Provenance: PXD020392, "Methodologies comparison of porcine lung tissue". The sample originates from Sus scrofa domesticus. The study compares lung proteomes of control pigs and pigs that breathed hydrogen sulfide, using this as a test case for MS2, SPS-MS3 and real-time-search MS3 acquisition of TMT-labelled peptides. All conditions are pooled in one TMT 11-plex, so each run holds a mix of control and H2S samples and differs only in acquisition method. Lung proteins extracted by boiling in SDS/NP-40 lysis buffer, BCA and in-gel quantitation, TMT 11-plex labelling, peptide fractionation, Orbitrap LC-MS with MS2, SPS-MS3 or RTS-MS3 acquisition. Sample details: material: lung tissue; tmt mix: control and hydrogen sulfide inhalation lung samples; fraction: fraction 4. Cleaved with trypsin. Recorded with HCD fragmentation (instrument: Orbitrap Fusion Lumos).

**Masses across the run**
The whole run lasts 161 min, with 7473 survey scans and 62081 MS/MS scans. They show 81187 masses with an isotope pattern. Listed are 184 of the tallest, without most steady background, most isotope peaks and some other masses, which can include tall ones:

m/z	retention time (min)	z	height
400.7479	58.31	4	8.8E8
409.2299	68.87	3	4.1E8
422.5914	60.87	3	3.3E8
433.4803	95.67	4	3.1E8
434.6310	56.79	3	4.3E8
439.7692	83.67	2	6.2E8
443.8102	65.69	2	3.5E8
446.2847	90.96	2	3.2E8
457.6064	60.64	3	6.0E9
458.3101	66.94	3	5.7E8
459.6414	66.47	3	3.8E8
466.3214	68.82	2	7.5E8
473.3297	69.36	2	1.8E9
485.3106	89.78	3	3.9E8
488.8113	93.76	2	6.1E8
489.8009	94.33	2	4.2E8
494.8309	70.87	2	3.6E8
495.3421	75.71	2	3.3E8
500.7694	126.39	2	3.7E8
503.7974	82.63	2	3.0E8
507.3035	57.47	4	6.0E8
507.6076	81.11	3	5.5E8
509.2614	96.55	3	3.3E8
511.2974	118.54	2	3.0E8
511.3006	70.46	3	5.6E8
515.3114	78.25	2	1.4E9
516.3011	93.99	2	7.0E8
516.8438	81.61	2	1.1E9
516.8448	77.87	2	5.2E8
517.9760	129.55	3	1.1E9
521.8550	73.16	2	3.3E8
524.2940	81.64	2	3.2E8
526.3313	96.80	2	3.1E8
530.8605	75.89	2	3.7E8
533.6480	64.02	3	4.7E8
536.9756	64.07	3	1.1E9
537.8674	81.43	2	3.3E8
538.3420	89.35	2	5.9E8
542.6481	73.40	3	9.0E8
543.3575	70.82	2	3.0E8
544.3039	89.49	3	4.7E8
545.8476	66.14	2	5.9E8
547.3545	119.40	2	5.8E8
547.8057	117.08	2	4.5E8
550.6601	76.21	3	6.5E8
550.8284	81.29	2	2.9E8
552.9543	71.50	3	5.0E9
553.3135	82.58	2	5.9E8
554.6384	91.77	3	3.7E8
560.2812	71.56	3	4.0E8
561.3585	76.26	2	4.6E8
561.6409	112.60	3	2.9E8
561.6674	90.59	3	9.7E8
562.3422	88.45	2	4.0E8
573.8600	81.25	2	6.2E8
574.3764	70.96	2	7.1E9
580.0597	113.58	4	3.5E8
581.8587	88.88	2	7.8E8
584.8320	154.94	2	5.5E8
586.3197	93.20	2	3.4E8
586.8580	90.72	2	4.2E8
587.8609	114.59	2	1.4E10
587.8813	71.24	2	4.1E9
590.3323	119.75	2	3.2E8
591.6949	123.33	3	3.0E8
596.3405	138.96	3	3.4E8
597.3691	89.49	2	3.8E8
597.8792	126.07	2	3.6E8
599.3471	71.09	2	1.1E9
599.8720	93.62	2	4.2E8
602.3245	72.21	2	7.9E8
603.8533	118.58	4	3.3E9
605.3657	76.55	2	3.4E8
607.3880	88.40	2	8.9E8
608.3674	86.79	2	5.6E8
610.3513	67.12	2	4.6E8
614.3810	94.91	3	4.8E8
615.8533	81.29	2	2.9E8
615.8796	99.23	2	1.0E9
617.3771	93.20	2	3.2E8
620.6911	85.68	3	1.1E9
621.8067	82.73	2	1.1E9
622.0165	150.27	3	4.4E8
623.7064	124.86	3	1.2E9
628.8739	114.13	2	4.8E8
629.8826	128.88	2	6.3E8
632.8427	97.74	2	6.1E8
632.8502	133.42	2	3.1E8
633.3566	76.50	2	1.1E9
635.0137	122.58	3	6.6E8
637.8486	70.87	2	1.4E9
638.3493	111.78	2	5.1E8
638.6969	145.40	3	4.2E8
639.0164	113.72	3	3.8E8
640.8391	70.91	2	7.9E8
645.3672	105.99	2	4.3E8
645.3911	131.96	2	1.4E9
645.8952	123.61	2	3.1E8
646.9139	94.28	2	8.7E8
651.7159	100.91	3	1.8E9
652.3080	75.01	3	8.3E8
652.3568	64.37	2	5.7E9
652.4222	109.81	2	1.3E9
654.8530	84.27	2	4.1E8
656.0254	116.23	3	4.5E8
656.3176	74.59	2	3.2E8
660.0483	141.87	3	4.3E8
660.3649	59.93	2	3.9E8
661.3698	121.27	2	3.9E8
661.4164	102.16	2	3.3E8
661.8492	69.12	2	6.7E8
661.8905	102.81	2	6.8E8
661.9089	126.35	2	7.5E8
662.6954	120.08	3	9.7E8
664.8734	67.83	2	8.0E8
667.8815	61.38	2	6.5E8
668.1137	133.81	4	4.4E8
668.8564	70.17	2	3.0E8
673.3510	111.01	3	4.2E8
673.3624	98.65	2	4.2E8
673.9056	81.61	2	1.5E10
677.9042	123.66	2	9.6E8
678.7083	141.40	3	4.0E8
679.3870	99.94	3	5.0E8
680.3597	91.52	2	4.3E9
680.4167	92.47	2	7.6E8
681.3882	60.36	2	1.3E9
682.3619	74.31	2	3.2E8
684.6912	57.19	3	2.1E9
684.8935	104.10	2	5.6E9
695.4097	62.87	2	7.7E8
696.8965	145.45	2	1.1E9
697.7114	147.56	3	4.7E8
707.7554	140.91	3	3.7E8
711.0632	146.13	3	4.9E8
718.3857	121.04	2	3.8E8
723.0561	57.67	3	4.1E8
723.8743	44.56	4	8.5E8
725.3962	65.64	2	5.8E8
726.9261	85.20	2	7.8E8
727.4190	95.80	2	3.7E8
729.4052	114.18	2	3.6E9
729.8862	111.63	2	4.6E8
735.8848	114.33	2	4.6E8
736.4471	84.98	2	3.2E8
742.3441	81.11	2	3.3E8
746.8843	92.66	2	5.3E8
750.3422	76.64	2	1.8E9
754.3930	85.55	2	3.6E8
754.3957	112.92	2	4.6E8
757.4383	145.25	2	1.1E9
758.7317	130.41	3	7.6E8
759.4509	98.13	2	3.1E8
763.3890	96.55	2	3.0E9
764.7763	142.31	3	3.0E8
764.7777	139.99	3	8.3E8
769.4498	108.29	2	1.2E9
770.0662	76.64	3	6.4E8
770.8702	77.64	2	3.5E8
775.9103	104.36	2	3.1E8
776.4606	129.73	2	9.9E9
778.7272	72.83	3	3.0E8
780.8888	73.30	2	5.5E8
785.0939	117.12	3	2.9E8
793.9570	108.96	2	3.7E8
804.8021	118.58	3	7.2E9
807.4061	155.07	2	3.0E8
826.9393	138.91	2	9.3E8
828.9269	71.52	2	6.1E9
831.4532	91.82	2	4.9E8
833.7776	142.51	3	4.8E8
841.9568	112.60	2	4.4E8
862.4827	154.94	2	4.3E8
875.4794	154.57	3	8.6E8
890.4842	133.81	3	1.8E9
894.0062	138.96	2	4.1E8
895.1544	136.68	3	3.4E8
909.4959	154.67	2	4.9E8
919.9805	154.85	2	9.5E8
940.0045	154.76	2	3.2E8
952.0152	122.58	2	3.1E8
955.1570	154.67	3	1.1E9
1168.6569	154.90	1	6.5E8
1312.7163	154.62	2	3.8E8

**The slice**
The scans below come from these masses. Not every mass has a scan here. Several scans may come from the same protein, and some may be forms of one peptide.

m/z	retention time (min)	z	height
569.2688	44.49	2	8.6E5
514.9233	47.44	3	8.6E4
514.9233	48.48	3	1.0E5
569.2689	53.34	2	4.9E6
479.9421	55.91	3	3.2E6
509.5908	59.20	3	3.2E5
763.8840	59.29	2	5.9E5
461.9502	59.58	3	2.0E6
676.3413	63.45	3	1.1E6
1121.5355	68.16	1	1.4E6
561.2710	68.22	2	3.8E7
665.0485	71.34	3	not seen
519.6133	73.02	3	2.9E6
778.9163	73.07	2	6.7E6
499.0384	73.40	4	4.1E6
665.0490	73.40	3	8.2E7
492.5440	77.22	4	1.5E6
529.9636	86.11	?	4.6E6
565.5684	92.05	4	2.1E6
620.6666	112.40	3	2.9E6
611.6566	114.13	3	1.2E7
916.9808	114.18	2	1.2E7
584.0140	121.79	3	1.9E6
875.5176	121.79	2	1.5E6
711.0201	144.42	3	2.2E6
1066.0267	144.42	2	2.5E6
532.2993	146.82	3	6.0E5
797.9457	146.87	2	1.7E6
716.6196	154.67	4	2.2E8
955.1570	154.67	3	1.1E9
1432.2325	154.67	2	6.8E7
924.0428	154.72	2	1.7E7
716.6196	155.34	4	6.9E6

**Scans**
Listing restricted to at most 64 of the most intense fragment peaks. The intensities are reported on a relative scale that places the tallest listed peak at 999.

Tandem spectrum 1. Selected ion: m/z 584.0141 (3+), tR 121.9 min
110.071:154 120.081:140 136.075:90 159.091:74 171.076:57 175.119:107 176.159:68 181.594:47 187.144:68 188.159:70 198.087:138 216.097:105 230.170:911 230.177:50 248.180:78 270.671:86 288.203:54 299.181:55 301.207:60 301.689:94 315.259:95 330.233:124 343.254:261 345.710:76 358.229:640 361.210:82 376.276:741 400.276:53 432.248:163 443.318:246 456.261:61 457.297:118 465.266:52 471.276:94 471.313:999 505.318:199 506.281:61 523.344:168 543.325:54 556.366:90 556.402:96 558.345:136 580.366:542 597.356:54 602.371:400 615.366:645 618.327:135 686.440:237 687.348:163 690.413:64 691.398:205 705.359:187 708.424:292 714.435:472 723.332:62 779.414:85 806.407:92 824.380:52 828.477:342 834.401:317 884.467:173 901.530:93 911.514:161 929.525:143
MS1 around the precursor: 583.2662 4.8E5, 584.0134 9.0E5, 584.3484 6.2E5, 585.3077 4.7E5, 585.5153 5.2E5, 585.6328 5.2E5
Peptide candidates:
* [TMT6plex]-LQSGVNTLQGFK[TMT6plex] | 99%
From: Bromodomain containing 7 (BRD7, A0A8D1Y8N9)
Fragment ions:
* 120.081 = Imm-F
* 198.087 = int QS-H2O
* 216.097 = int QS
* 230.170 = tag ion
* 315.259 = a1
* 343.254 = b1
* 376.276 = y1
* 443.318 = a2
* 471.313 = b2
* 523.344 = y2
* 558.345 = b3
* 580.366 = y3
* 597.356 = b4-H2O
* 615.366 = b4
* 686.440 = a5
* 690.413 = y4-H2O
* 691.398 = y4-NH3
* 708.424 = y4
* 714.435 = b5
* 828.477 = b6
* 901.530 = a7
* 911.514 = b7-H2O
* 929.525 = b7

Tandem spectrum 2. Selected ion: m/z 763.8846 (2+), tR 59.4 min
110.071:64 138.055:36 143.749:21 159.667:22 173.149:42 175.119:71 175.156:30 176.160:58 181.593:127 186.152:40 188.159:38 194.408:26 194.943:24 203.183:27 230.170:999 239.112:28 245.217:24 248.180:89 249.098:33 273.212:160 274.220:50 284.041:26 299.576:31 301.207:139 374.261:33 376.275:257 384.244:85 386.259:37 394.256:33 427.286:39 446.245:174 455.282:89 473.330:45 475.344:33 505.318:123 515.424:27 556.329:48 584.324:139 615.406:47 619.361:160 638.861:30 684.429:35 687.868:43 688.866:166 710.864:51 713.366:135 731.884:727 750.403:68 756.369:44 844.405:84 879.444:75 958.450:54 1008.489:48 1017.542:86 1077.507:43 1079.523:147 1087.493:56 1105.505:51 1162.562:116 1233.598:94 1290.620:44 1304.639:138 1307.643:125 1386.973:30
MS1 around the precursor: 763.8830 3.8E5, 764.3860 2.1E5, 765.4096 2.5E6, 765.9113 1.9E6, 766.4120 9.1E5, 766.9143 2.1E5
Peptide candidates:
* [TMT6plex]-AM[Oxidation]AEEMNEK[TMT6plex] | 99%
From: Caveolin-1 (CAV1, Q6RVA9)
Fragment ions:
* 230.170 = tag ion
* 273.212 = a1
* 301.207 = b1
* 376.275 = y1
* 384.244 = b2-CH4SO
* 455.282 = b3-CH4SO
* 505.318 = y2
* 584.324 = b4-CH4SO
* 619.361 = y3
* 713.366 = b5-CH4SO
* 731.884 = parent-CH4SO^2
* 750.403 = y4
* 844.405 = b6-CH4SO
* 879.444 = y5
* 958.450 = b7-CH4SO
* 1008.489 = y6
* 1079.523 = y7
* 1087.493 = b8-CH4SO
* 1162.562 = y8-CH4SO

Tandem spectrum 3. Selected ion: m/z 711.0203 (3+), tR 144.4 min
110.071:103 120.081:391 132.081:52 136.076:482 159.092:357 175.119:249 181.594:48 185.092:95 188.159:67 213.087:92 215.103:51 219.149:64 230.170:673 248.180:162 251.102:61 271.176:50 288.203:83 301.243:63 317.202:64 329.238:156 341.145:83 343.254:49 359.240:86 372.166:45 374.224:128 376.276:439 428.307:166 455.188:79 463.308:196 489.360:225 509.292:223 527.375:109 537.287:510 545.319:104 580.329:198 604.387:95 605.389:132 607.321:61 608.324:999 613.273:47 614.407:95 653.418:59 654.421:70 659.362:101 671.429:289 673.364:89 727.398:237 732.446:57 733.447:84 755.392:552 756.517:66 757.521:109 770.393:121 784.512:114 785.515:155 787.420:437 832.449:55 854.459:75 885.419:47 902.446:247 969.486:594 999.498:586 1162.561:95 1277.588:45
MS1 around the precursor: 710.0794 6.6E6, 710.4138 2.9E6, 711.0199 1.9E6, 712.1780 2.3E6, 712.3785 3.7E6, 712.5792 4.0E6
Peptide candidates:
* [TMT6plex]-SGYAFVDYPDQNWAIR | 99%
From: Insulin-like growth factor 2 mRNA-binding protein 2 (A0A480EMN7)
Fragment ions:
* 120.081 = Imm-F
* 136.076 = Imm-Y
* 159.092 = Imm-W
* 175.119 = y1
* 185.092 = int PD-CO
* 213.087 = int PD
* 215.103 = int VD
* 230.170 = tag ion
* 271.176 = y2-NH3
* 288.203 = y2
* 317.202 = b1
* 341.145 = int PDQ
* 359.240 = y3
* 372.166 = int NWA
* 374.224 = b2
* 455.188 = int PDQN
* 509.292 = a3
* 537.287 = b3
* 545.319 = y4
* 580.329 = a4
* 608.324 = b4
* 659.362 = y5
* 727.398 = a5
* 755.392 = b5
* 770.393 = y6-NH3
* 787.420 = y6
* 854.459 = b6
* 885.419 = y7-NH3
* 902.446 = y7
* 969.486 = b7
* 999.498 = y8
* 1162.561 = y9
* 1277.588 = y10
Apparently also in the isolation window: [TMT6plex]-VVVSGLPPSGSWQDLK[TMT6plex], charge 3, m/z 709.75; its peaks: y1 376.276, b2 428.307, y2 489.360, b3 527.375, y3 604.387, b4 614.407, b5 671.429, y4 732.446, b6 784.512

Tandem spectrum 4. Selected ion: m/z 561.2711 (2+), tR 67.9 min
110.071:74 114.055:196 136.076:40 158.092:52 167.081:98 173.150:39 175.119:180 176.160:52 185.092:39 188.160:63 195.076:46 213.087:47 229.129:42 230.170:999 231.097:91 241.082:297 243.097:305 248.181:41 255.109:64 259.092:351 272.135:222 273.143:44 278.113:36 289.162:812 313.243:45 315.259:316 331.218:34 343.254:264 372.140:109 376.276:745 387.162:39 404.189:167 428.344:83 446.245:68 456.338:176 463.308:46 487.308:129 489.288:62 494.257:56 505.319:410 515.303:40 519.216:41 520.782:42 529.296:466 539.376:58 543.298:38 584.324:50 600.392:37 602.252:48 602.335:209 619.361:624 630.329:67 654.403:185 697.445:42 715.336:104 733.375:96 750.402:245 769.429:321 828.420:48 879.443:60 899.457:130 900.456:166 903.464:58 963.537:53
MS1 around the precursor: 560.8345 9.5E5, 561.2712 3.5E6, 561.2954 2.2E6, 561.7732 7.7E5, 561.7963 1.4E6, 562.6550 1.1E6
Relative to scan 2, this peptide measures about 405.23 Da lighter. Shared peaks include that scan's y1, y2, y3, y4 and y5.
Peptide candidates:
* [Acetyl]-AEEMNEK[TMT6plex] | 99%
From: Caveolin-1 (CAV1, Q6RVA9)
Fragment ions:
* 114.055 = b1
* 230.170 = tag ion
* 243.097 = b2
* 372.140 = b3
* 376.276 = y1
* 487.308 = y2-H2O
* 505.319 = y2
* 602.335 = y3-NH3
* 619.361 = y3
* 733.375 = y4-NH3
* 750.402 = y4
* 879.443 = y5

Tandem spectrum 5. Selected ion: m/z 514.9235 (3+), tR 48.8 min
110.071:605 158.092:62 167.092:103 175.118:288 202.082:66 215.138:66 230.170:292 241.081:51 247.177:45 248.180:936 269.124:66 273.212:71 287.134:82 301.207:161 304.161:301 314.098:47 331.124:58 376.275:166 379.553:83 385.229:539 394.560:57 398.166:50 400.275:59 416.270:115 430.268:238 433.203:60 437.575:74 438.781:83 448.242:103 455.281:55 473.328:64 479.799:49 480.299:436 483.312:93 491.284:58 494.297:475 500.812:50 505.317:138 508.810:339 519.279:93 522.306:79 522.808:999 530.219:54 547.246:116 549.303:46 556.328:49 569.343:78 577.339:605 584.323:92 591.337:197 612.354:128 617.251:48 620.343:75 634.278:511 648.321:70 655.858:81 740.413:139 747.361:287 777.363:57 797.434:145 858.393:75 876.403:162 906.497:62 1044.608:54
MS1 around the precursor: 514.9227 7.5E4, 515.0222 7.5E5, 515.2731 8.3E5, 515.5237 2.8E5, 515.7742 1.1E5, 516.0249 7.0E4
Relative to scan 2, this peptide measures about 15.99 Da heavier. Shared peaks include scan 2's b1, y1 and y2.
Peptide candidates:
* [TMT6plex]-AM[Oxidation]AEEM[Oxidation]NEK[TMT6plex] | 90%
From: Caveolin-1 (CAV1, Q6RVA9)
Fragment ions:
* 230.170 = tag ion
* 273.212 = a1
* 301.207 = b1
* 376.275 = y1
* 448.242 = b2
* 455.281 = b3-CH4SO
* 491.284 = a3
* 505.317 = y2
* 519.279 = b3
* 584.323 = b4-CH4SO
* 648.321 = b4
* 777.363 = b5

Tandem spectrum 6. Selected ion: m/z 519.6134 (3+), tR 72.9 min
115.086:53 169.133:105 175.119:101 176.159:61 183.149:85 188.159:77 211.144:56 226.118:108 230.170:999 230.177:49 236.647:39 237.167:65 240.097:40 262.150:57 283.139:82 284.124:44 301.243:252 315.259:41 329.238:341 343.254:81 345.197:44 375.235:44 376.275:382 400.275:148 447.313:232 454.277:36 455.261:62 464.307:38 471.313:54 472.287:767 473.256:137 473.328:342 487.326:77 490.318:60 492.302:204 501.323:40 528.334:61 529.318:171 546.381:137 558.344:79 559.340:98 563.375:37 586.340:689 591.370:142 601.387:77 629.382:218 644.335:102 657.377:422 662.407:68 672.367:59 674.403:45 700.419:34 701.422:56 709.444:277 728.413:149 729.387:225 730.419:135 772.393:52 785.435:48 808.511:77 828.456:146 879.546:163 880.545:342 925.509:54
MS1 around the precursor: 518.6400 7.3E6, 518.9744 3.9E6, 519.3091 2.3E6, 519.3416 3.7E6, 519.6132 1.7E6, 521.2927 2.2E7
Peptide candidates:
* [TMT6plex]-VAEGAQQGDPLSR | 99%
From: N-acetyl-D-glucosamine kinase (A0A480TS18)
Fragment ions:
* 175.119 = y1
* 230.170 = tag ion
* 236.647 = y4^2
* 262.150 = y2
* 301.243 = a1
* 329.238 = b1
* 375.235 = y3
* 400.275 = b2
* 454.277 = y4-H2O
* 455.261 = y4-NH3
* 472.287 = y4
* 501.323 = a3
* 529.318 = b3
* 558.344 = a4
* 586.340 = b4
* 629.382 = a5
* 644.335 = y6
* 657.377 = b5
* 772.393 = y7
* 785.435 = b6

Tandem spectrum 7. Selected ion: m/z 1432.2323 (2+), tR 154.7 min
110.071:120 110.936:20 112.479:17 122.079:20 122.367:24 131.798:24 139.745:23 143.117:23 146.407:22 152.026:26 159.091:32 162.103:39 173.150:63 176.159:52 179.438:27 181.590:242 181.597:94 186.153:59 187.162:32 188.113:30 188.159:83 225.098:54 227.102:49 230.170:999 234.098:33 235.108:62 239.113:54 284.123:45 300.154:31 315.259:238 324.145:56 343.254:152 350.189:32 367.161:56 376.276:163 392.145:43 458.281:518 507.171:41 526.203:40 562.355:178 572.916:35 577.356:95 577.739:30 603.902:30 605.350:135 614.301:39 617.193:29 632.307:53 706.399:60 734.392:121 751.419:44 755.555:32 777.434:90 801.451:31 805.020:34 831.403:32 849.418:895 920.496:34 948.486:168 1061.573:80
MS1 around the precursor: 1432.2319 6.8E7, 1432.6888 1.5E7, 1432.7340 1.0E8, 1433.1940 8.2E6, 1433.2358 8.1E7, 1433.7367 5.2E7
Peptide candidates:
* [TMT6plex]-IDFEDVIAEPEGTHSFDGIWK[TMT6plex] | 90%
From: Caveolin-1 (CAV1, Q6RVA9)
Fragment ions:
* 110.071 = Imm-H
* 159.091 = Imm-W
* 225.098 = int HS
* 227.102 = int EP
* 230.170 = tag ion
* 235.108 = int SF
* 239.113 = int TH
* 284.123 = int PEG
* 315.259 = a1
* 343.254 = b1
* 376.276 = y1
* 392.145 = int DFE
* 458.281 = b2
* 507.171 = int DFED
* 562.355 = y2
* 577.356 = a3
* 605.350 = b3
* 706.399 = a4
* 734.392 = b4
* 831.403 = b5-H2O
* 849.418 = b5
* 920.496 = a6
* 948.486 = b6
* 1061.573 = b7

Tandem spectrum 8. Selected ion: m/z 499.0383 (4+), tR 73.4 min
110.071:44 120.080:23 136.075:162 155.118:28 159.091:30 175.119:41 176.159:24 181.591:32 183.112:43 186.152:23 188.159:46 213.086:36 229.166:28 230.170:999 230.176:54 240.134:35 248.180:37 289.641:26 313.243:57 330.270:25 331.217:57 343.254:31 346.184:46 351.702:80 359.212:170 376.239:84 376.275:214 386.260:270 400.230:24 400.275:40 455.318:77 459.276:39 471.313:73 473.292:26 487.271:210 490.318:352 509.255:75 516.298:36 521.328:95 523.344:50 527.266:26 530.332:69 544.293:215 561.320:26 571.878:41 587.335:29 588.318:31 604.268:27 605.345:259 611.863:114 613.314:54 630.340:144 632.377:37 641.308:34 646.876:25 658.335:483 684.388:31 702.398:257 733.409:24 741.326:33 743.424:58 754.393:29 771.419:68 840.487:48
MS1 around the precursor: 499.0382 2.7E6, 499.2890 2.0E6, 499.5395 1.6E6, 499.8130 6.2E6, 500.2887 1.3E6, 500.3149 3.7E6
Peptide candidates:
* [TMT6plex]-EQGNIYK[TMT6plex]PN[Deamidated]NK[TMT6plex] | 99%
From: Caveolin-1 (CAV1, Q6RVA9)
Fragment ions:
* 136.075 = Imm-Y
* 213.086 = int PN[Deamidated]
* 230.170 = tag ion
* 331.217 = a1
* 351.702 = y4^2
* 359.212 = b1
* 376.275 = y1
* 455.318 = int K[TMT6plex]P
* 459.276 = a2
* 473.292 = y2-NH3
* 487.271 = b2
* 490.318 = y2
* 516.298 = a3
* 521.328 = int YK[TMT6plex]
* 527.266 = b3-NH3
* 530.332 = y5^2
* 544.293 = b3
* 587.335 = y3-H2O
* 588.318 = y3-NH3
* 605.345 = y3
* 611.863 = y6^2
* 630.340 = a4
* 641.308 = b4-NH3
* 658.335 = b4
* 684.388 = y4-H2O
* 702.398 = y4
* 733.409 = int YK[TMT6plex]PN[Deamidated]
* 743.424 = a5
* 754.393 = b5-NH3
* 771.419 = b5

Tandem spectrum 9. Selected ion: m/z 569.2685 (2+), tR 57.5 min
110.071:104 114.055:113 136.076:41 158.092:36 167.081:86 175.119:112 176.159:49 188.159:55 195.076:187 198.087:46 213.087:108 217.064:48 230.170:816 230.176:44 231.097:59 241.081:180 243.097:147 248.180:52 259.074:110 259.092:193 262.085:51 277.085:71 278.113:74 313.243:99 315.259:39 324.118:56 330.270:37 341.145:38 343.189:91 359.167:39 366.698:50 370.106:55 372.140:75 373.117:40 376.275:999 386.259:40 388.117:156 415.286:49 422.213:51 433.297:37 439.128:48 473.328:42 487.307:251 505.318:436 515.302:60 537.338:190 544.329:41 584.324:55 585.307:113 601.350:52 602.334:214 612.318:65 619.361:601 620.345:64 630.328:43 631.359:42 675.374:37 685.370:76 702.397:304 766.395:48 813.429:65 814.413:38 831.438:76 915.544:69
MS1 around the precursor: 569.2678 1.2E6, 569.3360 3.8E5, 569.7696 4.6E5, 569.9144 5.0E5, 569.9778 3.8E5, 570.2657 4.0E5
Relative to scan 4, the neutral mass is about 15.99 Da heavier. Recurring here: that scan's b1, b2, b3, y1, y2 and y3. Moved by the same mass: scan 4's y4 to 766.395.
Peptide candidates:
* [Acetyl]-AEEM[Oxidation]NEK[TMT6plex] | 99%
From: Caveolin-1 (CAV1, Q6RVA9)
Fragment ions:
* 114.055 = b1
* 230.170 = tag ion
* 243.097 = b2
* 372.140 = b3
* 376.275 = y1
* 487.307 = y2-H2O
* 505.318 = y2
* 601.350 = y3-H2O
* 602.334 = y3-NH3
* 619.361 = y3
* 702.397 = y4-CH4SO
* 766.395 = y4
* 831.438 = y5-CH4SO

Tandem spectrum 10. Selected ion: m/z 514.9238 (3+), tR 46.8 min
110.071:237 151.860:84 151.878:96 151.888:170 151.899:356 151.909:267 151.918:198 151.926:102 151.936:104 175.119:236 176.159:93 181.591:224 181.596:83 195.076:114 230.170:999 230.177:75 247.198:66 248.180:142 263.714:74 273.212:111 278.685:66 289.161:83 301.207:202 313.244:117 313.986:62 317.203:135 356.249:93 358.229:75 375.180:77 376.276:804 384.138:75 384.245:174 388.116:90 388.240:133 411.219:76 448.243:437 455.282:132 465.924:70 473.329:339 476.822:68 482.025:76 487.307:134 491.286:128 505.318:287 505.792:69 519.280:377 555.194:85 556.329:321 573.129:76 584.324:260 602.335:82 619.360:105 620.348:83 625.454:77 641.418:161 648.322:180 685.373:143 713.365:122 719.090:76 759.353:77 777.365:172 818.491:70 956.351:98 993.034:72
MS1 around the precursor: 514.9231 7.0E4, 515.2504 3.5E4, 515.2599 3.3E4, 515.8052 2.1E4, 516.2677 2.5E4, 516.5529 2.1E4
The same precursor as scan 5, but 2 min earlier. The peaks in common include scan 5's b1, b2, b3, b4, b5, y1 and y2.
Peptide candidates:
* [TMT6plex]-AM[Oxidation]AEEM[Oxidation]NEK[TMT6plex] | 99%
From: Caveolin-1 (CAV1, Q6RVA9)
Fragment ions:
* 230.170 = tag ion
* 273.212 = a1
* 301.207 = b1
* 376.276 = y1
* 384.245 = b2-CH4SO
* 448.243 = b2
* 455.282 = b3-CH4SO
* 487.307 = y2-H2O
* 491.286 = a3
* 505.318 = y2
* 519.280 = b3
* 584.324 = b4-CH4SO
* 602.335 = y3-NH3
* 619.360 = y3
* 648.322 = b4
* 713.365 = b5-CH4SO
* 759.353 = b5-H2O
* 777.365 = b5

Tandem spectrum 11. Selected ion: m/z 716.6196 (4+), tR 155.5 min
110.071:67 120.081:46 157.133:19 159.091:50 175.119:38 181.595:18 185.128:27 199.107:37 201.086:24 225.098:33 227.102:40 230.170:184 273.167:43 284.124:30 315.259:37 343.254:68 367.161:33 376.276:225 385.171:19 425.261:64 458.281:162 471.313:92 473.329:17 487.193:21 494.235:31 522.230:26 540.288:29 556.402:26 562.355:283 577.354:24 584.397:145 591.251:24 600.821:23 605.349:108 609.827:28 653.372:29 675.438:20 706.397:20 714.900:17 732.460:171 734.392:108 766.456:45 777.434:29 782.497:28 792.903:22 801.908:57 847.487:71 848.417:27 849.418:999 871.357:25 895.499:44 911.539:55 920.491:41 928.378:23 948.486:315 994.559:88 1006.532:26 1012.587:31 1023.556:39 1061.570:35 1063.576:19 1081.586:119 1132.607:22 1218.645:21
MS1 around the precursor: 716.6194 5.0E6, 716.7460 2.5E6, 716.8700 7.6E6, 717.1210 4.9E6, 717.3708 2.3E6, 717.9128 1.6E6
Same neutral mass as scan 7, in a different charge state. Recurring here: scan 7's b2, b3, b4, b5, b6, b7, y1 and y2.
Peptide candidates:
* [TMT6plex]-IDFEDVIAEPEGTHSFDGIWK[TMT6plex] | 99%
From: Caveolin-1 (CAV1, Q6RVA9)
Fragment ions:
* 110.071 = Imm-H
* 120.081 = Imm-F
* 157.133 = int IA-CO
* 159.091 = Imm-W
* 185.128 = int IA
* 199.107 = int EP-CO
* 201.086 = int AE
* 225.098 = int HS
* 227.102 = int EP
* 230.170 = tag ion
* 273.167 = y2-NH3^2
* 284.124 = int PEG
* 315.259 = a1
* 343.254 = b1
* 376.276 = y1
* 385.171 = int PEGT
* 458.281 = b2
* 487.193 = int HSFD
* 522.230 = int PEGTH
* 562.355 = y2
* 577.354 = a3
* 600.821 = y8-H2O^2
* 605.349 = b3
* 609.827 = y8^2
* 675.438 = y3
* 706.397 = a4
* 732.460 = y4
* 734.392 = b4
* 792.903 = y12-H2O^2
* 801.908 = y12^2
* 847.487 = y5
* 849.418 = b5
* 920.491 = a6
* 948.486 = b6
* 994.559 = y6
* 1061.570 = b7
* 1063.576 = y7-H2O
* 1081.586 = y7
* 1132.607 = b8
* 1218.645 = y8
Apparently also in the isolation window: [TMT6plex]-LQLPTETLQELLDLHR, charge 3, m/z 716.75; its peaks: y1 175.119, y3 425.261, b2 471.313, y4 540.288, b3 584.397, y5 653.372, y6 766.456, b5 782.497, y7 895.499, b6 911.539, b7 1012.587, y8 1023.556

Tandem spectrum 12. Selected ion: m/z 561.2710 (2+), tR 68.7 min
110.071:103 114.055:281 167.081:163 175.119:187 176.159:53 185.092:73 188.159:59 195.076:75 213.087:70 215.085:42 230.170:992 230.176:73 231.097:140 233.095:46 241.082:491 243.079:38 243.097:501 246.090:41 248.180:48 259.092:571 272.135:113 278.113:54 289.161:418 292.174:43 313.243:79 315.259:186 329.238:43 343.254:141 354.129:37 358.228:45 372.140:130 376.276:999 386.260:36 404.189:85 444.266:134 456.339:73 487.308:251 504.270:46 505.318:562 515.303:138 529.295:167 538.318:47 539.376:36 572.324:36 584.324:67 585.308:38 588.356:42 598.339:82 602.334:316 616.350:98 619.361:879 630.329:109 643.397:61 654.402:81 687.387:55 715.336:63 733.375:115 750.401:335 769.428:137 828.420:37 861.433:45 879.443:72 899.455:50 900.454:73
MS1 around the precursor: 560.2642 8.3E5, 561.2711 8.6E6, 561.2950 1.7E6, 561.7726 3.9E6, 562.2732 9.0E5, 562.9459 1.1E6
The same precursor as scan 4. Recurring here: scan 4's b1, b2, b3, y1, y2, y3, y4 and y5.
Peptide candidates:
* [Acetyl]-AEEMNEK[TMT6plex] | 99%
From: Caveolin-1 (CAV1, Q6RVA9)
Fragment ions:
* 114.055 = b1
* 230.170 = tag ion
* 231.097 = int EE-CO
* 241.082 = int EE-H2O
* 243.097 = b2
* 246.090 = int MN
* 259.092 = int EE
* 354.129 = b3-H2O
* 372.140 = b3
* 376.276 = y1
* 487.308 = y2-H2O
* 505.318 = y2
* 602.334 = y3-NH3
* 619.361 = y3
* 733.375 = y4-NH3
* 750.401 = y4
* 861.433 = y5-H2O
* 879.443 = y5

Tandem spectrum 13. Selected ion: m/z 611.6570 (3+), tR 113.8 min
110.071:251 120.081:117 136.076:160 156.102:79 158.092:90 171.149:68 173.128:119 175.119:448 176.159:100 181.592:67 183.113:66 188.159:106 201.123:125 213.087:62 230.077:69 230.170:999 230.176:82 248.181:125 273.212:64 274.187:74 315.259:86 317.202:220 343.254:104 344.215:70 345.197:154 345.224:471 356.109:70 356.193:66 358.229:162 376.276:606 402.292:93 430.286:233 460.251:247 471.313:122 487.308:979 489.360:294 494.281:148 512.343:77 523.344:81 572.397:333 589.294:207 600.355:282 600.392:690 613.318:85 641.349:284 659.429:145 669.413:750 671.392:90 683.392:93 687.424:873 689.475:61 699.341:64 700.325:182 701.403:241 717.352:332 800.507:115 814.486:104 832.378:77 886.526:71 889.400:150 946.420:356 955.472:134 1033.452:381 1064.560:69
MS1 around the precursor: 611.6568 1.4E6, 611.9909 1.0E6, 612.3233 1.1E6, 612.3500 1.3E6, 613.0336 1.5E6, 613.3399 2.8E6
Peptide candidates:
* [TMT6plex]-SLGLSLSGGDQEDAVR | 99%
From: N-acetyl-D-glucosamine kinase (A0A480TS18)
Fragment ions:
* 158.092 = y1-NH3
* 173.128 = int LS-CO
* 175.119 = y1
* 183.113 = int LS-H2O
* 201.123 = int LS
* 230.077 = int GGD
* 230.170 = tag ion
* 274.187 = y2
* 317.202 = b1
* 345.224 = y3
* 402.292 = a2
* 430.286 = b2
* 460.251 = y4
* 487.308 = b3
* 572.397 = a4
* 589.294 = y5
* 600.392 = b4
* 659.429 = a5
* 669.413 = b5-H2O
* 687.424 = b5
* 699.341 = y6-H2O
* 700.325 = y6-NH3
* 717.352 = y6
* 800.507 = b6
* 832.378 = y7
* 889.400 = y8
* 946.420 = y9
* 1033.452 = y10

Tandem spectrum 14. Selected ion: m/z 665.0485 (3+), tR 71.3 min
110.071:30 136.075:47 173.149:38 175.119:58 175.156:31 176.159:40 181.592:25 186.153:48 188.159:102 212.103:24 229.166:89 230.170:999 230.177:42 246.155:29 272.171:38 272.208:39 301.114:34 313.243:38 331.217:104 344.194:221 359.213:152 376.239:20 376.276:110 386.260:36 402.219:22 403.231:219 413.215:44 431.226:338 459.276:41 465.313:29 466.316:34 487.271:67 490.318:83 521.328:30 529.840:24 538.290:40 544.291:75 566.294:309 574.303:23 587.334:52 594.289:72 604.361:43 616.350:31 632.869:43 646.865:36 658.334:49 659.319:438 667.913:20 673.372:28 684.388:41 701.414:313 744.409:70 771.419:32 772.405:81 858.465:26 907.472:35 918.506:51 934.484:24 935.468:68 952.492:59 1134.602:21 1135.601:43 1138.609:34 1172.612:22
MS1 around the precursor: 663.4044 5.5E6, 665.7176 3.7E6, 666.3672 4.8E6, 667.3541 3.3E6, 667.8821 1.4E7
Same neutral mass as scan 8, at another charge, but 2 min earlier. A modification may sit on another residue here, which would move the fragments between the two sites. Recurring here: scan 8's b1, b2, b3, y1 and y2.
Peptide candidates:
* [TMT6plex]-EQGN[Deamidated]IYK[TMT6plex]PNNK[TMT6plex] | 99%
From: Caveolin-1 (CAV1, Q6RVA9)
Fragment ions:
* 136.075 = Imm-Y
* 230.170 = tag ion
* 301.114 = int QGN[Deamidated]
* 331.217 = a1
* 359.213 = b1
* 376.276 = y1
* 459.276 = a2
* 487.271 = b2
* 490.318 = y2
* 521.328 = y5-NH3^2
* 529.840 = y5^2
* 544.291 = b3
* 587.334 = y3-NH3
* 604.361 = y3
* 646.865 = b7^2
* 659.319 = b4
* 667.913 = y7^2
* 684.388 = y4-NH3
* 701.414 = y4
* 744.409 = a5
* 772.405 = b5
* 907.472 = a6
* 935.468 = b6

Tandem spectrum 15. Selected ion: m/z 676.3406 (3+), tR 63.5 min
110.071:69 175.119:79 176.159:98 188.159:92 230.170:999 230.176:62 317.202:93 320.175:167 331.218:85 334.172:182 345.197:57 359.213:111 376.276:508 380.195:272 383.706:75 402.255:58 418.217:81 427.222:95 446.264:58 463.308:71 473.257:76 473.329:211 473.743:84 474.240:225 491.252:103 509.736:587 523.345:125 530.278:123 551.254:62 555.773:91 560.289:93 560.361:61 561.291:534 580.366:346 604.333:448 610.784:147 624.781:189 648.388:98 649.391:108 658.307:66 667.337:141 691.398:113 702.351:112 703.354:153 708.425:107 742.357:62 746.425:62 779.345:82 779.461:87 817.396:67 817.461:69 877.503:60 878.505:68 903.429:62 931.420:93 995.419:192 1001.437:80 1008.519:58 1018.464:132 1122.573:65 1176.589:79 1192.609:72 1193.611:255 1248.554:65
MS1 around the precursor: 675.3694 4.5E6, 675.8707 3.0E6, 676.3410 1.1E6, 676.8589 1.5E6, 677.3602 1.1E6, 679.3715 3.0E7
Peptide candidates:
* [TMT6plex]-EREDSGDTEAQGFK[TMT6plex] | 99%
From: Bromodomain containing 7 (BRD7, A0A8D1Y8N9)
Fragment ions:
* 230.170 = tag ion
* 331.218 = a1
* 359.213 = b1
* 376.276 = y1
* 380.195 = b4^2
* 509.736 = b7^2
* 523.345 = y2
* 551.254 = b8-H2O^2
* 580.366 = y3
* 624.781 = b9^2
* 691.398 = y4-NH3
* 708.425 = y4
* 742.357 = b4-NH3
* 779.461 = y5
* 903.429 = b6
* 1001.437 = b7-NH3
* 1018.464 = b7
* 1248.554 = b9

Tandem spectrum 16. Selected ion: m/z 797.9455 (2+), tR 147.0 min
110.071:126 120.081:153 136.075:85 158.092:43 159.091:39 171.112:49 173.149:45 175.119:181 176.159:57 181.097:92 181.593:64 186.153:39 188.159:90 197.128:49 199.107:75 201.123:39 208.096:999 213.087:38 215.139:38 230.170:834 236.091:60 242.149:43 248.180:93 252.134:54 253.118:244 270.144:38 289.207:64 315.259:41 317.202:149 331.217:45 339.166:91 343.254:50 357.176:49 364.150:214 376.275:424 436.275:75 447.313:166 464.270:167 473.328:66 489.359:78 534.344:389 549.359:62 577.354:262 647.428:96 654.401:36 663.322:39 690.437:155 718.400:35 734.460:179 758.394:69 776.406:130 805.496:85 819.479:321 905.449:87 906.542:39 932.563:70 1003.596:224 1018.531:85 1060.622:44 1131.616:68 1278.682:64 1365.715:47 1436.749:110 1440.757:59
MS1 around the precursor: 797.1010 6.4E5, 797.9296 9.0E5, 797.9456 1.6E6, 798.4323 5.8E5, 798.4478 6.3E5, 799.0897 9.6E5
Peptide candidates:
* [TMT6plex]-SFLIEIQC[Carbamidomethyl]ISR | 99%
From: Caveolin-1 (CAV1, Q6RVA9)
Fragment ions:
* 120.081 = Imm-F
* 158.092 = y1-NH3
* 175.119 = y1
* 230.170 = tag ion
* 289.207 = a1
* 317.202 = b1
* 436.275 = a2
* 464.270 = b2
* 549.359 = a3
* 577.354 = b3
* 663.322 = y5
* 690.437 = b4
* 758.394 = y6-H2O
* 776.406 = y6
* 819.479 = b5
* 905.449 = y7
* 932.563 = b6
* 1018.531 = y8
* 1060.622 = b7
* 1131.616 = y9
* 1278.682 = y10

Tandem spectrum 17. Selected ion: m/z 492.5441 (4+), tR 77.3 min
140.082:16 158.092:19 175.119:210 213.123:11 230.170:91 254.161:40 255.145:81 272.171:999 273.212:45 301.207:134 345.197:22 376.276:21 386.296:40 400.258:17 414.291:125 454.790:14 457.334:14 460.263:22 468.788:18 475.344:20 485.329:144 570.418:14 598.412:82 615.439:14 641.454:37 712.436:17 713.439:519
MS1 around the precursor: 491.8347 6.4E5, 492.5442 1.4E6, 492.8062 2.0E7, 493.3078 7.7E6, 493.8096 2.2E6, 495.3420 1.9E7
Peptide candidates:
* [TMT6plex]-DPK[TMT6plex]HLNDDVVK[TMT6plex] | 90%
From: Caveolin-1 (CAV1, Q6RVA9)
Fragment ions:
* 230.170 = tag ion
* 345.197 = b1
* 376.276 = y1
* 400.258 = b3^2
* 457.334 = y2-H2O
* 468.788 = b4^2
* 475.344 = y2

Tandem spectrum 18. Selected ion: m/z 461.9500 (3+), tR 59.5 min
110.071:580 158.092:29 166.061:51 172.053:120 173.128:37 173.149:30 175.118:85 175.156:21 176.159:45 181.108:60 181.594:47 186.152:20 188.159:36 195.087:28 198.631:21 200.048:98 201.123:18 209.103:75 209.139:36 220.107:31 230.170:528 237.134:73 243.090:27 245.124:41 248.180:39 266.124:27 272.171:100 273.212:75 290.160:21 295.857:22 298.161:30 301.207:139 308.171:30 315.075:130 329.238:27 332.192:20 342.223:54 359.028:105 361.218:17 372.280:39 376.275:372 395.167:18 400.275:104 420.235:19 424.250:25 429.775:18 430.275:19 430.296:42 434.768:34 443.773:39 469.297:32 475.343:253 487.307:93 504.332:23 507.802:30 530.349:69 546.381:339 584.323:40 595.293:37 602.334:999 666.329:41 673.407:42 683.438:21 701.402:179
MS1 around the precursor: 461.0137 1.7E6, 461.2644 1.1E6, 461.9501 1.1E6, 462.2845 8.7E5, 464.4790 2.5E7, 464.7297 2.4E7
Peptide candidates:
* [TMT6plex]-AVSDVHAVK[TMT6plex] | 99%
From: Zinc finger protein 652 (A0A8D1IBU8)
Fragment ions:
* 110.071 = Imm-H
* 181.108 = int HA-CO
* 209.103 = int HA
* 209.139 = int VH-CO
* 230.170 = tag ion
* 237.134 = int VH
* 273.212 = a1
* 301.207 = b1
* 308.171 = int VHA
* 342.223 = y4^2
* 372.280 = a2
* 376.275 = y1
* 400.275 = b2
* 469.297 = b3-H2O
* 475.343 = y2
* 487.307 = b3
* 546.381 = y3
* 584.323 = b4-H2O
* 602.334 = b4
* 673.407 = a5
* 683.438 = y4
* 701.402 = b5

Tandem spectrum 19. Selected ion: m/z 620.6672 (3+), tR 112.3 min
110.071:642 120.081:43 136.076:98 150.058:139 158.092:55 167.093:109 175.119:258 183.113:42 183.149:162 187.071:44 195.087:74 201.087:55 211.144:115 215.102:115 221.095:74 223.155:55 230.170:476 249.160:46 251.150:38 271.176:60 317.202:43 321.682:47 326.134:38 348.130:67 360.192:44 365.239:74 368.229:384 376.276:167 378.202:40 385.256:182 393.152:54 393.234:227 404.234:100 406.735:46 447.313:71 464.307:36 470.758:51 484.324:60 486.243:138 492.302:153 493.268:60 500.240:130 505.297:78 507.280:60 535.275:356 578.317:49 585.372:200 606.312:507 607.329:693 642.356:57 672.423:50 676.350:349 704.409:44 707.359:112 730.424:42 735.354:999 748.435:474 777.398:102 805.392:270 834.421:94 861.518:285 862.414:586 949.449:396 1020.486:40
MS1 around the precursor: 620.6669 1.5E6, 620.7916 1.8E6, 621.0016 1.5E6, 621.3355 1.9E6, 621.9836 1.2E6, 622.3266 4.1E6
Peptide candidates:
* [TMT6plex]-YVDS[Dehydrated]EGHLYTVPIR | 80%
* [TMT6plex]-YVDSE[Dehydrated]GHLYTVPIR | 10%
The doubt is over which residue is modified.
From: Caveolin-1 (CAV1, Q6RVA9)
Fragment ions, assuming the first:
* 110.071 = Imm-H
* 136.076 = Imm-Y
* 158.092 = y1-NH3
* 167.093 = int GH-CO
* 175.119 = y1
* 183.149 = int PI-CO
* 187.071 = int EG
* 195.087 = int GH
* 211.144 = int PI
* 215.102 = int VD
* 223.155 = int HL-CO
* 230.170 = tag ion
* 251.150 = int HL
* 271.176 = y2-NH3
* 360.192 = int LYT-H2O
* 365.239 = a1
* 368.229 = y3-NH3
* 378.202 = int LYT
* 385.256 = y3
* 393.152 = int S[Dehydrated]EGH
* 393.234 = b1
* 464.307 = a2
* 484.324 = y4
* 492.302 = b2
* 500.240 = b7^2
* 585.372 = y5
* 607.329 = b3
* 676.350 = b4
* 730.424 = y6-H2O
* 748.435 = y6
* 777.398 = a5
* 805.392 = b5
* 834.421 = a6
* 861.518 = y7
* 862.414 = b6

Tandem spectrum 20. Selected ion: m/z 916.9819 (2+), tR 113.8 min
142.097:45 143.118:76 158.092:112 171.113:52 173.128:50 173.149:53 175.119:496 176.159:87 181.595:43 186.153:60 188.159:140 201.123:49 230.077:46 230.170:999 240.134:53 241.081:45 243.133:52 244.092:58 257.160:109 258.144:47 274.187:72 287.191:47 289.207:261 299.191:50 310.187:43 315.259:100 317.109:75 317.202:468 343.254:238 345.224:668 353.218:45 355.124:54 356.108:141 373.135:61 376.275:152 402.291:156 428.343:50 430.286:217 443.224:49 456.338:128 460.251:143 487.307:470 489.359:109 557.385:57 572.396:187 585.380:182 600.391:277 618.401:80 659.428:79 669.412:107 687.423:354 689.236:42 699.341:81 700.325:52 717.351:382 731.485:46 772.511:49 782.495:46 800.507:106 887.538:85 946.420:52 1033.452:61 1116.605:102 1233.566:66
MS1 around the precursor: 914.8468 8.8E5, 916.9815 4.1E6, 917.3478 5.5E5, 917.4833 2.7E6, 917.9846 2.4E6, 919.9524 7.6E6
Same neutral mass as scan 13, in a different charge state and at about the same time. The peaks in common include scan 13's b6, y1, y2, y3, y4, y6, y9 and y10.
Peptide candidates:
* [TMT6plex]-SLGLSLSGGDQEDAVR | 99%
From: N-acetyl-D-glucosamine kinase (A0A480TS18)
Fragment ions:
* 143.118 = int LG-CO
* 158.092 = y1-NH3
* 171.113 = int LG
* 173.128 = int LS-CO
* 175.119 = y1
* 201.123 = int LS
* 230.077 = int GGD
* 230.170 = tag ion
* 240.134 = int GLS-H2O
* 244.092 = int DQ
* 257.160 = y2-NH3
* 258.144 = int GLS
* 274.187 = y2
* 289.207 = a1
* 317.109 = int SGGD
* 317.202 = b1
* 345.224 = y3
* 355.124 = int DQE-H2O
* 373.135 = int DQE
* 402.291 = a2
* 430.286 = b2
* 443.224 = y4-NH3
* 460.251 = y4
* 487.307 = b3
* 572.396 = a4
* 600.391 = b4
* 659.428 = a5
* 669.412 = b5-H2O
* 687.423 = b5
* 699.341 = y6-H2O
* 700.325 = y6-NH3
* 717.351 = y6
* 772.511 = a6
* 782.495 = b6-H2O
* 800.507 = b6
* 887.538 = b7
* 946.420 = y9
* 1033.452 = y10
* 1116.605 = b10
* 1233.566 = y12

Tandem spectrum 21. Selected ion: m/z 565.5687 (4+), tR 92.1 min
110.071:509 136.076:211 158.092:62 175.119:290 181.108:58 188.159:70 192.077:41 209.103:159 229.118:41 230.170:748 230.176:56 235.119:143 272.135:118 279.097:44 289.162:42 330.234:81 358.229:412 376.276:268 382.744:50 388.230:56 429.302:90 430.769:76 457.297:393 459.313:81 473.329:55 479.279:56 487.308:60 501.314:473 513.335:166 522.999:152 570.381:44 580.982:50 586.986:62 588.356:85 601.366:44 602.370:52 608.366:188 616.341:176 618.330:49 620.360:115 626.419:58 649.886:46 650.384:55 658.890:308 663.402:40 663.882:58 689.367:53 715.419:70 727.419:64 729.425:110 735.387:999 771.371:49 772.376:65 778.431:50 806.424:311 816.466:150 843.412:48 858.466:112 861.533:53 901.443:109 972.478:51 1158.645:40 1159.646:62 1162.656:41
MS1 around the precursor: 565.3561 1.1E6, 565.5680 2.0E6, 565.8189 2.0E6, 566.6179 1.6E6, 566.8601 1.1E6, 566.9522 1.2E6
Peptide candidates:
* [TMT6plex]-QVYDAHTK[TMT6plex]EIDLVNR | 99%
From: Caveolin-1 (CAV1, Q6RVA9)
Fragment ions:
* 110.071 = Imm-H
* 136.076 = Imm-Y
* 158.092 = y1-NH3
* 175.119 = y1
* 181.108 = int AH-CO
* 209.103 = int AH
* 229.118 = int ID
* 230.170 = tag ion
* 272.135 = y2-NH3
* 279.097 = int YD
* 289.162 = y2
* 330.234 = a1
* 358.229 = b1
* 388.230 = y3
* 429.302 = a2
* 457.297 = b2
* 459.313 = int TK[TMT6plex]
* 487.308 = int K[TMT6plex]E
* 501.314 = y4
* 586.986 = b11^3
* 588.356 = int TK[TMT6plex]E
* 608.366 = y8^2
* 616.341 = y5
* 620.360 = b3
* 649.886 = y9-H2O^2
* 650.384 = y9-H2O^2+i
* 658.890 = y9^2
* 715.419 = int K[TMT6plex]EID
* 727.419 = y10^2
* 729.425 = y6
* 735.387 = b4
* 778.431 = a5
* 806.424 = b5
* 858.466 = y7

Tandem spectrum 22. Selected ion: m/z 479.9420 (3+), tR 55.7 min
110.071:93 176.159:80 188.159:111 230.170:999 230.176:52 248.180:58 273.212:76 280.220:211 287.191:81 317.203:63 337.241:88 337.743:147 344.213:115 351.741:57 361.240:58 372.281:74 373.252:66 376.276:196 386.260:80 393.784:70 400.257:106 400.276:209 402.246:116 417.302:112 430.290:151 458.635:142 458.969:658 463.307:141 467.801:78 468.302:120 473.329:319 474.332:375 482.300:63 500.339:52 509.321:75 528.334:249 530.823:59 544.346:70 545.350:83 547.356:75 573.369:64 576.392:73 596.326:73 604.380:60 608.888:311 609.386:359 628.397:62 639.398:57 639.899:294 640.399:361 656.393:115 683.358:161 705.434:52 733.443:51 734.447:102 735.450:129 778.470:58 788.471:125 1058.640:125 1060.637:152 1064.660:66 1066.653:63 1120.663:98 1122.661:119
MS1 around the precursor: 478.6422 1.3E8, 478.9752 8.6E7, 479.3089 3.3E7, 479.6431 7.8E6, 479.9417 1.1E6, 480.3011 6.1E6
Peptide candidates:
* [TMT6plex]-GLQQVSGHGGLR | 90%
From: NADH dehydrogenase [ubiquinone] 1 alpha subcomplex subunit 12 (NDUFA12, A0A8D1CP28)
Fragment ions:
* 110.071 = Imm-H
* 230.170 = tag ion
* 287.191 = b1
* 372.281 = a2
* 400.276 = b2
* 402.246 = y4
* 500.339 = a3
* 528.334 = b3
* 596.326 = y6
* 628.397 = a4
* 656.393 = b4
* 683.358 = y7

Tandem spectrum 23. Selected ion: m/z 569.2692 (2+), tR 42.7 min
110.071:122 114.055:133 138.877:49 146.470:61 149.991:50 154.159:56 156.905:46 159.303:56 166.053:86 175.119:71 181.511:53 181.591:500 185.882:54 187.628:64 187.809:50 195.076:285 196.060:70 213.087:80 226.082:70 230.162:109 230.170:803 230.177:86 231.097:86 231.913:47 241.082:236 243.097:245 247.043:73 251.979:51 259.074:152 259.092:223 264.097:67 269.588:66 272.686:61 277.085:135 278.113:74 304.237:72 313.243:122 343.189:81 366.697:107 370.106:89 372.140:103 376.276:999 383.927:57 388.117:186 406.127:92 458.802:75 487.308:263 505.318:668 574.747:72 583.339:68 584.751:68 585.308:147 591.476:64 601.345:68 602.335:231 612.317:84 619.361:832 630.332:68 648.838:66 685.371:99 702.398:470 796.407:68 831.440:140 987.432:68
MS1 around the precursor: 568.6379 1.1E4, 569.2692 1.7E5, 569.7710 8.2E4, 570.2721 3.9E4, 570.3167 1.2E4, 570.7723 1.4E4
Same precursor as scan 9, but 15 min earlier. The peaks in common include that scan's b1, b2, b3, y1, y2 and y3.
Peptide candidates:
* [Acetyl]-AEEM[Oxidation]NEK[TMT6plex] | 99%
From: Caveolin-1 (CAV1, Q6RVA9)
Fragment ions:
* 114.055 = b1
* 230.170 = tag ion
* 243.097 = b2
* 372.140 = b3
* 376.276 = y1
* 388.117 = int EEM[Oxidation]-H2O
* 406.127 = int EEM[Oxidation]
* 487.308 = y2-H2O
* 505.318 = y2
* 601.345 = y3-H2O
* 602.335 = y3-NH3
* 619.361 = y3
* 702.398 = y4-CH4SO
* 831.440 = y5-CH4SO

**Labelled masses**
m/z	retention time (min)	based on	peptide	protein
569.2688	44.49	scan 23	[Acetyl]-AEEM[Oxidation]NEK[TMT6plex]	CAV1
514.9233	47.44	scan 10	[TMT6plex]-AM[Oxidation]AEEM[Oxidation]NEK[TMT6plex]	CAV1
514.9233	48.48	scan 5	[TMT6plex]-AM[Oxidation]AEEM[Oxidation]NEK[TMT6plex]	CAV1
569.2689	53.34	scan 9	[Acetyl]-AEEM[Oxidation]NEK[TMT6plex]	CAV1
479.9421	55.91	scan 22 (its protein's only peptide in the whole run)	[TMT6plex]-GLQQVSGHGGLR	NDUFA12 (rests on one peptide)
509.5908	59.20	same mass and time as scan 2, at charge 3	[TMT6plex]-AM[Oxidation]AEEMNEK[TMT6plex]	CAV1
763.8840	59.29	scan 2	[TMT6plex]-AM[Oxidation]AEEMNEK[TMT6plex]	CAV1
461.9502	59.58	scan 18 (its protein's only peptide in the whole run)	[TMT6plex]-AVSDVHAVK[TMT6plex]	Zinc finger protein 652 (A0A8D1IBU8) (rests on one peptide)
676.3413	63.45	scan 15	[TMT6plex]-EREDSGDTEAQGFK[TMT6plex]	BRD7
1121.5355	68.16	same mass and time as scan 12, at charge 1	[Acetyl]-AEEMNEK[TMT6plex]	CAV1
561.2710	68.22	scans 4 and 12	[Acetyl]-AEEMNEK[TMT6plex]	CAV1
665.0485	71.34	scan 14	[TMT6plex]-EQGN[Deamidated]IYK[TMT6plex]PNNK[TMT6plex]	CAV1
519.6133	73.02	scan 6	[TMT6plex]-VAEGAQQGDPLSR	N-acetyl-D-glucosamine kinase (A0A480TS18)
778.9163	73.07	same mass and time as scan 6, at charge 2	[TMT6plex]-VAEGAQQGDPLSR	N-acetyl-D-glucosamine kinase (A0A480TS18)
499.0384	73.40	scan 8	[TMT6plex]-EQGNIYK[TMT6plex]PN[Deamidated]NK[TMT6plex]	CAV1
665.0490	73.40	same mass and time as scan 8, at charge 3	[TMT6plex]-EQGNIYK[TMT6plex]PN[Deamidated]NK[TMT6plex]	CAV1
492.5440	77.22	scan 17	[TMT6plex]-DPK[TMT6plex]HLNDDVVK[TMT6plex]	CAV1
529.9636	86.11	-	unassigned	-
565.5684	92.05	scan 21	[TMT6plex]-QVYDAHTK[TMT6plex]EIDLVNR	CAV1
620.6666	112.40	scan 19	[TMT6plex]-YVDS[Dehydrated]EGHLYTVPIR (site uncertain)	CAV1
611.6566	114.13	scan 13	[TMT6plex]-SLGLSLSGGDQEDAVR	N-acetyl-D-glucosamine kinase (A0A480TS18)
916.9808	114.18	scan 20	[TMT6plex]-SLGLSLSGGDQEDAVR	N-acetyl-D-glucosamine kinase (A0A480TS18)
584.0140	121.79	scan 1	[TMT6plex]-LQSGVNTLQGFK[TMT6plex]	BRD7
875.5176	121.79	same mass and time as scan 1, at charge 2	[TMT6plex]-LQSGVNTLQGFK[TMT6plex]	BRD7
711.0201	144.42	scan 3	[TMT6plex]-SGYAFVDYPDQNWAIR	Insulin-like growth factor 2 mRNA-binding protein 2 (A0A480EMN7)
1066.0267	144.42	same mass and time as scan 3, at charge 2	[TMT6plex]-SGYAFVDYPDQNWAIR	Insulin-like growth factor 2 mRNA-binding protein 2 (A0A480EMN7)
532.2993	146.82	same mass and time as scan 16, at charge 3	[TMT6plex]-SFLIEIQC[Carbamidomethyl]ISR	CAV1
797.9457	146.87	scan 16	[TMT6plex]-SFLIEIQC[Carbamidomethyl]ISR	CAV1
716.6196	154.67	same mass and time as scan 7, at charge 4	[TMT6plex]-IDFEDVIAEPEGTHSFDGIWK[TMT6plex]	CAV1
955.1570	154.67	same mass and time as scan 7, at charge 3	[TMT6plex]-IDFEDVIAEPEGTHSFDGIWK[TMT6plex]	CAV1
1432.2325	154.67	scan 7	[TMT6plex]-IDFEDVIAEPEGTHSFDGIWK[TMT6plex]	CAV1
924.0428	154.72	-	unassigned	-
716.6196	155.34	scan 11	[TMT6plex]-IDFEDVIAEPEGTHSFDGIWK[TMT6plex]	CAV1

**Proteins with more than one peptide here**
- Scans 1 and 15: 2 peptides of Bromodomain containing 7 (BRD7, A0A8D1Y8N9). These scans cover residues 275-288 and 378-389 of its 652 residues.
- Scans 2, 4, 5, 7, 8, 9, 10, 11, 12, 14, 16, 17, 19, 21 and 23: 8 peptides of Caveolin-1 (CAV1, Q6RVA9). These scans cover residues 6-86 and 136-146 of its 178 residues.
- Scans 6, 13 and 20: 2 peptides of N-acetyl-D-glucosamine kinase (A0A480TS18). These scans cover residues 70-85 and 220-232 of its 301 residues.